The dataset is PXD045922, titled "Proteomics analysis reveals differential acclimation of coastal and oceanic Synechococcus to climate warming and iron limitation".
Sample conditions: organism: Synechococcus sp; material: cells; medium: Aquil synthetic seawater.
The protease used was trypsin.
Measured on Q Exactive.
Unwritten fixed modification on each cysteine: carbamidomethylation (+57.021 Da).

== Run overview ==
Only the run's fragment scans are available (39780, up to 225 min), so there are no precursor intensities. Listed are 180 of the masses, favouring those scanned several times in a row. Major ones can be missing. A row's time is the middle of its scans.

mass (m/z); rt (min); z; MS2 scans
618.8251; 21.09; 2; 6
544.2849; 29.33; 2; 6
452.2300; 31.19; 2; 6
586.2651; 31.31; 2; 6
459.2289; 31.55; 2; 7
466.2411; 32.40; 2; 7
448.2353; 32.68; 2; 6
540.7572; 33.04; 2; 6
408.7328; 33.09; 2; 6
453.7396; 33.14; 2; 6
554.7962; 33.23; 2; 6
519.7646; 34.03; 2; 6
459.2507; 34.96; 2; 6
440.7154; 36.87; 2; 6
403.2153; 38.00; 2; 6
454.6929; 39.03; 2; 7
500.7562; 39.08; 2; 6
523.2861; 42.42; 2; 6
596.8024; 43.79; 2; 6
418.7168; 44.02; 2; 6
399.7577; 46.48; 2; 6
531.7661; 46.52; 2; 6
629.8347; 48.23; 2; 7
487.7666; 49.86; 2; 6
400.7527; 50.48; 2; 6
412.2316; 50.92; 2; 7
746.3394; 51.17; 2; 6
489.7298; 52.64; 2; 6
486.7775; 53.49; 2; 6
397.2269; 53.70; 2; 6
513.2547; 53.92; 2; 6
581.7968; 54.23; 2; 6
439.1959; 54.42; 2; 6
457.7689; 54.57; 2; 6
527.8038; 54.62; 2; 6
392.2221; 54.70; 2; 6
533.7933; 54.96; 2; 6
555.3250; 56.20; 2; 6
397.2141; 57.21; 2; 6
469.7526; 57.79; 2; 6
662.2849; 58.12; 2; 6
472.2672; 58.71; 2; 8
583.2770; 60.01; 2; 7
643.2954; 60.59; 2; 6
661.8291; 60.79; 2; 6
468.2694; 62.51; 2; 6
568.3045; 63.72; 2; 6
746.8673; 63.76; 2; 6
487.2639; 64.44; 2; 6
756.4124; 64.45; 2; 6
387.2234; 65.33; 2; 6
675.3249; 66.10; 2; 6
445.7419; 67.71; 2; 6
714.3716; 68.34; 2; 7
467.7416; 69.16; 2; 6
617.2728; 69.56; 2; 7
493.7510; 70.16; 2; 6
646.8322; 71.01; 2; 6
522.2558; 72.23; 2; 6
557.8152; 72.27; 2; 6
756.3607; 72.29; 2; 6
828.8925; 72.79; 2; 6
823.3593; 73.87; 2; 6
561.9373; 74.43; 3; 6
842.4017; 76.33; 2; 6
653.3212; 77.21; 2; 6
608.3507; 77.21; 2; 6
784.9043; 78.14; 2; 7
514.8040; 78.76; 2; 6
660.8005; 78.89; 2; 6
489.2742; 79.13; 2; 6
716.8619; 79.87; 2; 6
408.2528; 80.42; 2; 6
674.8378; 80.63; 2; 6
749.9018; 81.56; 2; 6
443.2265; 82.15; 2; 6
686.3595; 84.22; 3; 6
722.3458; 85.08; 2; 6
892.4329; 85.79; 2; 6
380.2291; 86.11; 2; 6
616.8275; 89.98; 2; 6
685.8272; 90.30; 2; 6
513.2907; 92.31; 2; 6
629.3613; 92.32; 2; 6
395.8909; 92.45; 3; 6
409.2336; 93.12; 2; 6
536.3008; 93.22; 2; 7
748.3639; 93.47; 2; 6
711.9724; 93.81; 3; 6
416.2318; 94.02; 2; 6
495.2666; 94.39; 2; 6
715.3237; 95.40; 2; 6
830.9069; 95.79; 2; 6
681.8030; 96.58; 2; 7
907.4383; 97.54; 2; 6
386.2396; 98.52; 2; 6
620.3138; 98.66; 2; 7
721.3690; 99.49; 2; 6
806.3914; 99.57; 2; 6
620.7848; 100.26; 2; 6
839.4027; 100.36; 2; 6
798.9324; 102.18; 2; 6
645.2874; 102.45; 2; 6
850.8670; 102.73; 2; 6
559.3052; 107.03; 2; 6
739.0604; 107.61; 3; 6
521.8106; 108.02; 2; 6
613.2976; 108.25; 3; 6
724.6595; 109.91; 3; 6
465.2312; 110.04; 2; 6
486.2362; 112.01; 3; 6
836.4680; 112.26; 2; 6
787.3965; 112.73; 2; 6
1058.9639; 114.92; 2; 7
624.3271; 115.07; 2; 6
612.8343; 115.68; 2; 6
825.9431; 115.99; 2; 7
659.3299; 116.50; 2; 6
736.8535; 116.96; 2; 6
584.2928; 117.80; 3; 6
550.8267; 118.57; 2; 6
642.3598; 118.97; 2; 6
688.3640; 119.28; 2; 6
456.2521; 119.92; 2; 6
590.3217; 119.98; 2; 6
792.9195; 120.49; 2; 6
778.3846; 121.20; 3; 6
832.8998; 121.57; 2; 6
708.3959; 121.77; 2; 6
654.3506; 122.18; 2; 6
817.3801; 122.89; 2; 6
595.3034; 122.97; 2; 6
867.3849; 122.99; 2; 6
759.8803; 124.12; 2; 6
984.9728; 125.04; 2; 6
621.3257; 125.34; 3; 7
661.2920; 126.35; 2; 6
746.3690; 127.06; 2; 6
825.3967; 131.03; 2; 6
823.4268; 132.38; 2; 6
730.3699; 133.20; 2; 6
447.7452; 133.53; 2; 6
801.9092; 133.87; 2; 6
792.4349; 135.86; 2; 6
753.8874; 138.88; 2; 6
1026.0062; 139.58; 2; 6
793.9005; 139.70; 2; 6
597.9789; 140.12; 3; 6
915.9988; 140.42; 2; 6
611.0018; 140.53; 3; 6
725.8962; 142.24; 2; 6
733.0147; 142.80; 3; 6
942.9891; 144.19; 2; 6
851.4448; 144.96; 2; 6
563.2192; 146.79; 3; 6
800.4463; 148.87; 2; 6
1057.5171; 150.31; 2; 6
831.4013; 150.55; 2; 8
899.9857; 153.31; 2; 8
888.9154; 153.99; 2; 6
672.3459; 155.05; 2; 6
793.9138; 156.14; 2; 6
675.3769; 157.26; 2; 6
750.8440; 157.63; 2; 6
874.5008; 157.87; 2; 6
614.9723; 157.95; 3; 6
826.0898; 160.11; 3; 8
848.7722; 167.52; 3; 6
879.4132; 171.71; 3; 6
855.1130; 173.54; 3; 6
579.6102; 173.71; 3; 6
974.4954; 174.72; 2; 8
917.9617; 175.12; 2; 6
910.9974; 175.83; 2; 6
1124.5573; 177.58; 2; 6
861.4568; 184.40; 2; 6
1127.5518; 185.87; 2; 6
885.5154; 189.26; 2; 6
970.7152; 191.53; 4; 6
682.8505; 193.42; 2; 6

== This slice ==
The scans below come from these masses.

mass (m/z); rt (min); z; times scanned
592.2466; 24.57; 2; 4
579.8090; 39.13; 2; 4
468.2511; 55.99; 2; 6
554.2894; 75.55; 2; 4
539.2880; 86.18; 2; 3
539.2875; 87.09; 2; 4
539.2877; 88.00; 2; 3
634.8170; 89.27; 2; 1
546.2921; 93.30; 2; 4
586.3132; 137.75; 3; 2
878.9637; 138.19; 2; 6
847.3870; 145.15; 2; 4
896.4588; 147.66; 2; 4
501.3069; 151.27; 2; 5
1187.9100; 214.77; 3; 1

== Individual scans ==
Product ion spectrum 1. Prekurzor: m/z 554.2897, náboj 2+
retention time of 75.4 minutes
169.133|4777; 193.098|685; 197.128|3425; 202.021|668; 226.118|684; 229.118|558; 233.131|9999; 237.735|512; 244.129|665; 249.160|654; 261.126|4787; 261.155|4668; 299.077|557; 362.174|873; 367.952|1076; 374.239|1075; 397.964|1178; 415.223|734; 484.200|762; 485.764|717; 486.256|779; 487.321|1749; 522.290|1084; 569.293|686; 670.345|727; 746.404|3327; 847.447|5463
Assigned peaks: y2 at 261.155, y3 at 374.239, y4 at 487.321, y7 at 746.404, y8 at 847.447, b2 at 261.126, b3 at 362.174, y2-NH3 at 244.129, y8-H2O++ at 415.223, b2-CH4SO at 197.128, a2 at 233.131, precursor-CH4SO++ at 522.290, DL internal at 229.118
Rank 1: M(ox)LTGSDLLNK, probability 0.99

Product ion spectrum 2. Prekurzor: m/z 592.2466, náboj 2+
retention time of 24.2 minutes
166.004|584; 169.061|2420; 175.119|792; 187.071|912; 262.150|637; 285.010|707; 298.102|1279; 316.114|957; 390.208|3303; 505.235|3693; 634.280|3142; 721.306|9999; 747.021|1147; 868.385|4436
Assigned peaks: y1 at 175.119, y2 at 262.150, y3 at 390.208, y4 at 505.235, y5 at 634.280, y6 at 721.306, y7 at 868.385, b2 at 187.071, b3 at 316.114, b2-H2O at 169.061, b3-H2O at 298.102
Rank 1: EGEFSEDQSR, probability 0.99

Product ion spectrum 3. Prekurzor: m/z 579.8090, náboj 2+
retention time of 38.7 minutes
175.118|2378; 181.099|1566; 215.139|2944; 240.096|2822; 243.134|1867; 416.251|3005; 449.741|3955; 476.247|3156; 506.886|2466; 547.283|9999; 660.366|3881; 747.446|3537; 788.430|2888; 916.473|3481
Assigned peaks: y1 at 175.118, y4 at 476.247, y5 at 547.283, y6 at 660.366, y7 at 788.430, y8 at 916.473, b2 at 243.134, y8-H2O++ at 449.741, a2 at 215.139
Rank 1: LEQQIATAER, probability 0.99

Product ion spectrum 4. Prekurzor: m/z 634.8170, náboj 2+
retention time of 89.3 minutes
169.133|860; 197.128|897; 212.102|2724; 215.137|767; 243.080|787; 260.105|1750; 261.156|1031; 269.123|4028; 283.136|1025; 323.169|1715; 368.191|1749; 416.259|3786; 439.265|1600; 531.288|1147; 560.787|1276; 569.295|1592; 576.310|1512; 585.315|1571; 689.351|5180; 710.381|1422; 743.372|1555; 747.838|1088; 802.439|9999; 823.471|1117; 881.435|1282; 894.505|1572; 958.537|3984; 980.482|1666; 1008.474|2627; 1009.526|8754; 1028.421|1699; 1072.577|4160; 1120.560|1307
Assigned peaks: -
Rank 1: unknown

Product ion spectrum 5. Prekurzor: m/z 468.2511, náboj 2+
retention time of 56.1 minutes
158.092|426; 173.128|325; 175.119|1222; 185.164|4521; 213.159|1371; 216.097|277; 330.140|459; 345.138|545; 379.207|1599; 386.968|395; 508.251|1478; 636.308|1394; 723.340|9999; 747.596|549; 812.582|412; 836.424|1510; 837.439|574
Assigned peaks: y1 at 175.119, y3 at 379.207, y4 at 508.251, y5 at 636.308, y6 at 723.340, y7 at 836.424, b2 at 213.159, y1-NH3 at 158.092, a2 at 185.164, SQ internal at 216.097, SQE internal at 345.138
Rank 1: VLSQEFGR, probability 0.99

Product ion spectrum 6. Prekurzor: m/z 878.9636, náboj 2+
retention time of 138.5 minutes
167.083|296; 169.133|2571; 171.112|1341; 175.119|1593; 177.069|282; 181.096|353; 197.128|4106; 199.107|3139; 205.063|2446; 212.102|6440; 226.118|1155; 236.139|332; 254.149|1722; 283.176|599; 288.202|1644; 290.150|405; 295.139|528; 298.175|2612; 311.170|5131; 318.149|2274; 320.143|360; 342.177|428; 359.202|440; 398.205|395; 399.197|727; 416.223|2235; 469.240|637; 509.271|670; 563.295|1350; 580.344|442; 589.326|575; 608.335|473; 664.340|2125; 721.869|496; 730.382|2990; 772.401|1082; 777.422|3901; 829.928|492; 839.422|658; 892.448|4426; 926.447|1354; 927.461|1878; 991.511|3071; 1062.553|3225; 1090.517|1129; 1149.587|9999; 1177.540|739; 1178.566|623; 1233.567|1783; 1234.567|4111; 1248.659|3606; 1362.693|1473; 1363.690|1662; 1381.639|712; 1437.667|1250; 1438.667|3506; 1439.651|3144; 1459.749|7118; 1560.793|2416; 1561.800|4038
Assigned peaks: y1 at 175.119, y3 at 359.202, y4 at 416.223, y5 at 563.295, y6 at 664.340, y7 at 777.422, y8 at 892.448, y9 at 991.511, y10 at 1062.553, y11 at 1149.587, y12 at 1248.659, y13 at 1362.693, y14 at 1459.749, y14++ at 730.382, y15 at 1560.793, b2 at 197.128, b3 at 298.175, b5 at 509.271, b6 at 608.335, y3-NH3 at 342.177, y4-NH3 at 399.197, y14-NH3++ at 721.869, a2 at 169.133, a6 at 580.344, AV internal at 171.112, PT-H2O internal at 181.096, PT internal at 199.107, PN internal at 212.102, PNV internal at 311.170, PNVS internal at 398.205, PNVSA internal at 469.240, y13 isotope at 1363.690, y15 isotope at 1561.800
Rank 1: VPTPNVSAVDLTFGPSR, probability 0.99

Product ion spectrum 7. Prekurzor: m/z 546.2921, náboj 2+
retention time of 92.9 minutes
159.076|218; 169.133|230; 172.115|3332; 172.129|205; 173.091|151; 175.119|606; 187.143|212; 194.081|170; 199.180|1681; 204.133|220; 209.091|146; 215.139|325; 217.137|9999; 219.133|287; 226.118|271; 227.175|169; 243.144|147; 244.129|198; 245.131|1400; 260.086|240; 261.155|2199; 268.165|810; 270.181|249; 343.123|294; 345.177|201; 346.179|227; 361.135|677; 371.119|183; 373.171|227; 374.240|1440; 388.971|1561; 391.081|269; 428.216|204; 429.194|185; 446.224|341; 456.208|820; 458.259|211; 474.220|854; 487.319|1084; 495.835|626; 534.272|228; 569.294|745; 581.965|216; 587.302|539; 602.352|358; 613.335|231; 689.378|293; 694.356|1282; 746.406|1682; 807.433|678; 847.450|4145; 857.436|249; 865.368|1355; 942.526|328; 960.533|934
Compared with scan 1, this peptide measures about 16.00 Da lighter. Shared peaks include that scan's y2, y3, y4, y7 and y8. Moved by the same mass: that scan's b2 to 245.131, b3 to 346.179.
Assigned peaks: y2 at 261.155, y3 at 374.240, y4 at 487.319, y5 at 602.352, y6 at 689.378, y7 at 746.406, y8 at 847.450, y9 at 960.533, b2 at 245.131, b3 at 346.179, y2-H2O at 243.144, y2-NH3 at 244.129, y9-H2O at 942.526, a2 at 217.137, TG internal at 159.076, LT-CO internal at 187.143, LL-CO internal at 199.180, LT internal at 215.139, LL internal at 227.175, GSD internal at 260.086, TGSD internal at 361.135, GSDL internal at 373.171
Rank 1: MLTGSDLLNK, probability 0.99

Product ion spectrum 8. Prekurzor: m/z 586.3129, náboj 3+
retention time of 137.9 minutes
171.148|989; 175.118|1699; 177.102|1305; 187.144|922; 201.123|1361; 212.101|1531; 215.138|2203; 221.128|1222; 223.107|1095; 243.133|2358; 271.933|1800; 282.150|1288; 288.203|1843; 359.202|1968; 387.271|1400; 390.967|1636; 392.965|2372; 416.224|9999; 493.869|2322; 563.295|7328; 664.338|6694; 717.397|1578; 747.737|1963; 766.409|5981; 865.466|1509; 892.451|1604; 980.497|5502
The same neutral mass as scan 6, at another charge. Shared peaks include that scan's y1, y3, y4, y5, y6 and y8.
Assigned peaks: y1 at 175.118, y3 at 359.202, y4 at 416.224, y5 at 563.295, y5++ at 282.150, y6 at 664.338, y8 at 892.451, b8 at 766.409, b10 at 980.497, LT-CO internal at 187.144, PN internal at 212.101, LT internal at 215.138
Rank 1: VPTPNVSAVDLTFGPSR, probability 0.99

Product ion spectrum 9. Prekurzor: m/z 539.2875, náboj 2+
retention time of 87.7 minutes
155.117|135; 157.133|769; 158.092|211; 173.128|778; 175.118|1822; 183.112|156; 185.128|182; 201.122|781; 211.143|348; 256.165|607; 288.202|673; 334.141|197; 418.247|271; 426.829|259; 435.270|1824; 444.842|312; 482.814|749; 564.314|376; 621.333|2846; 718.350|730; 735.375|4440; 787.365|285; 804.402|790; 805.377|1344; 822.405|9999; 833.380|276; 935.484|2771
Assigned peaks: y1 at 175.118, y7 at 822.405, b2 at 185.128, b3 at 256.165, y1-NH3 at 158.092, y7-NH3 at 805.377, b8-NH3 at 787.365, a2 at 157.133, ADF internal at 334.141
Rank 1: AIADFSQAVR, probability 0.30

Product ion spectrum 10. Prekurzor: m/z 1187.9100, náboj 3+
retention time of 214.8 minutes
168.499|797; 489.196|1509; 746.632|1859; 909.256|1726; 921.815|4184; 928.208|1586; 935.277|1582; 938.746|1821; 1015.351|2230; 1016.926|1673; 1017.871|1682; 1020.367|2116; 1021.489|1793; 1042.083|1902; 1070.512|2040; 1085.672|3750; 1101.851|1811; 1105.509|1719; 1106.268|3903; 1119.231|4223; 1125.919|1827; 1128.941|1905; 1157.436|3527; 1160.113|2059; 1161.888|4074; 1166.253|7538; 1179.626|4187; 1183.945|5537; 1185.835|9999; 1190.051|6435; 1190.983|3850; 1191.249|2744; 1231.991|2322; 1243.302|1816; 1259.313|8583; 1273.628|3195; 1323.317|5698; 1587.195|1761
Assigned peaks: -
Rank 1: not identified

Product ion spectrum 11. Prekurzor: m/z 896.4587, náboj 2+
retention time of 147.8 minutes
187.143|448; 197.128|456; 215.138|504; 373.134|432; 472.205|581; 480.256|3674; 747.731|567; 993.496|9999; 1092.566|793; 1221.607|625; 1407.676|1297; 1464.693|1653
Assigned peaks: y4 at 480.256, y9 at 993.496, y10 at 1092.566, y11 at 1221.607, y13 at 1407.676, y14 at 1464.693, b2 at 215.138, b2-H2O at 197.128, a2 at 187.143, GGEE internal at 373.134
Rank 1: LTIGGEEVPLSTDGTFR, probability 0.90

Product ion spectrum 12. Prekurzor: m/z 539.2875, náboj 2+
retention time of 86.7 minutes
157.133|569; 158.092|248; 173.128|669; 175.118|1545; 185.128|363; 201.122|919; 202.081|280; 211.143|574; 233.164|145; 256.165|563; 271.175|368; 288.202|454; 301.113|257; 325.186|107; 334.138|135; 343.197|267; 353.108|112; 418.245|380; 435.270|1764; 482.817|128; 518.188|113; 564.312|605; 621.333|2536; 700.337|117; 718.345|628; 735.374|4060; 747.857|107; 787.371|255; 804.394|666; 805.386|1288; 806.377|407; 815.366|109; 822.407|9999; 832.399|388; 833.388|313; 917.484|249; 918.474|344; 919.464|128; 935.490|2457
Assigned peaks: -
Rank 1: no reliable match

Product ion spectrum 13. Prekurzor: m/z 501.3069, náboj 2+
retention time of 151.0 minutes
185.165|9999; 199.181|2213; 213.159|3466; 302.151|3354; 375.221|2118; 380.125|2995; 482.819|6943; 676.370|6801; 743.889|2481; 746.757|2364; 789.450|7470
Assigned peaks: y3 at 375.221, y6 at 676.370, y7 at 789.450, b2 at 213.159, a2 at 185.165, IGM internal at 302.151
Rank 1: VLIGMLLDK, probability 0.80

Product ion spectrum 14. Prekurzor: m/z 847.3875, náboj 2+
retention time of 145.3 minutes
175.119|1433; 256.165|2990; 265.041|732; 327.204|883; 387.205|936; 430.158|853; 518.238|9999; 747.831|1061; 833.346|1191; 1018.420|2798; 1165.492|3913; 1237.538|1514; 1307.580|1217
Assigned peaks: y1 at 175.119, y4 at 518.238, y7 at 833.346, y9 at 1018.420, y10 at 1165.492, b3 at 256.165, b4 at 387.205
Rank 1: AALMAAFNAAEDPMDR, probability 0.90

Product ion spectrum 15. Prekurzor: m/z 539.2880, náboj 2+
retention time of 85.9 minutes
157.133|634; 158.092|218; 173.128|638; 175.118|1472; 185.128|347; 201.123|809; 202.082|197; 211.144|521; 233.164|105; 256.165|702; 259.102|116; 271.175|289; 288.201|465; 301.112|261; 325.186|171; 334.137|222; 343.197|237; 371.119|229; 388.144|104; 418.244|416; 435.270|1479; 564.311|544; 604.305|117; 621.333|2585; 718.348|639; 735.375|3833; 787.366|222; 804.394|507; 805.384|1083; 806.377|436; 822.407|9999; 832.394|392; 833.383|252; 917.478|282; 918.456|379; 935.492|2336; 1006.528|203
Assigned peaks: y1 at 175.118, y7 at 822.407, y9 at 1006.528, b2 at 185.128, b3 at 256.165, y1-NH3 at 158.092, y7-NH3 at 805.384, b8-NH3 at 787.366, a2 at 157.133, ADF internal at 334.137
Rank 1: AIADFSQAVR, probability 0.50

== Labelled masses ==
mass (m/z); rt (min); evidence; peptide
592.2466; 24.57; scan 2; EGEFSEDQSR
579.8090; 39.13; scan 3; LEQQIATAER
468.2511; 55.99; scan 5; VLSQEFGR
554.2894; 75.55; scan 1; M(ox)LTGSDLLNK
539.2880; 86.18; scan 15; AIADFSQAVR (uncertain)
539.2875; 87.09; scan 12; unknown
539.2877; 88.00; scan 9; AIADFSQAVR (only a guess)
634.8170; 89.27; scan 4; unknown
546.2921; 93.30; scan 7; MLTGSDLLNK
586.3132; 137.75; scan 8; VPTPNVSAVDLTFGPSR
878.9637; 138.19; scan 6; VPTPNVSAVDLTFGPSR
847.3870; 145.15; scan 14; AALMAAFNAAEDPMDR
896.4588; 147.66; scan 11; LTIGGEEVPLSTDGTFR
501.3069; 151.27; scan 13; VLIGMLLDK (uncertain)
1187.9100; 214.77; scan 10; unknown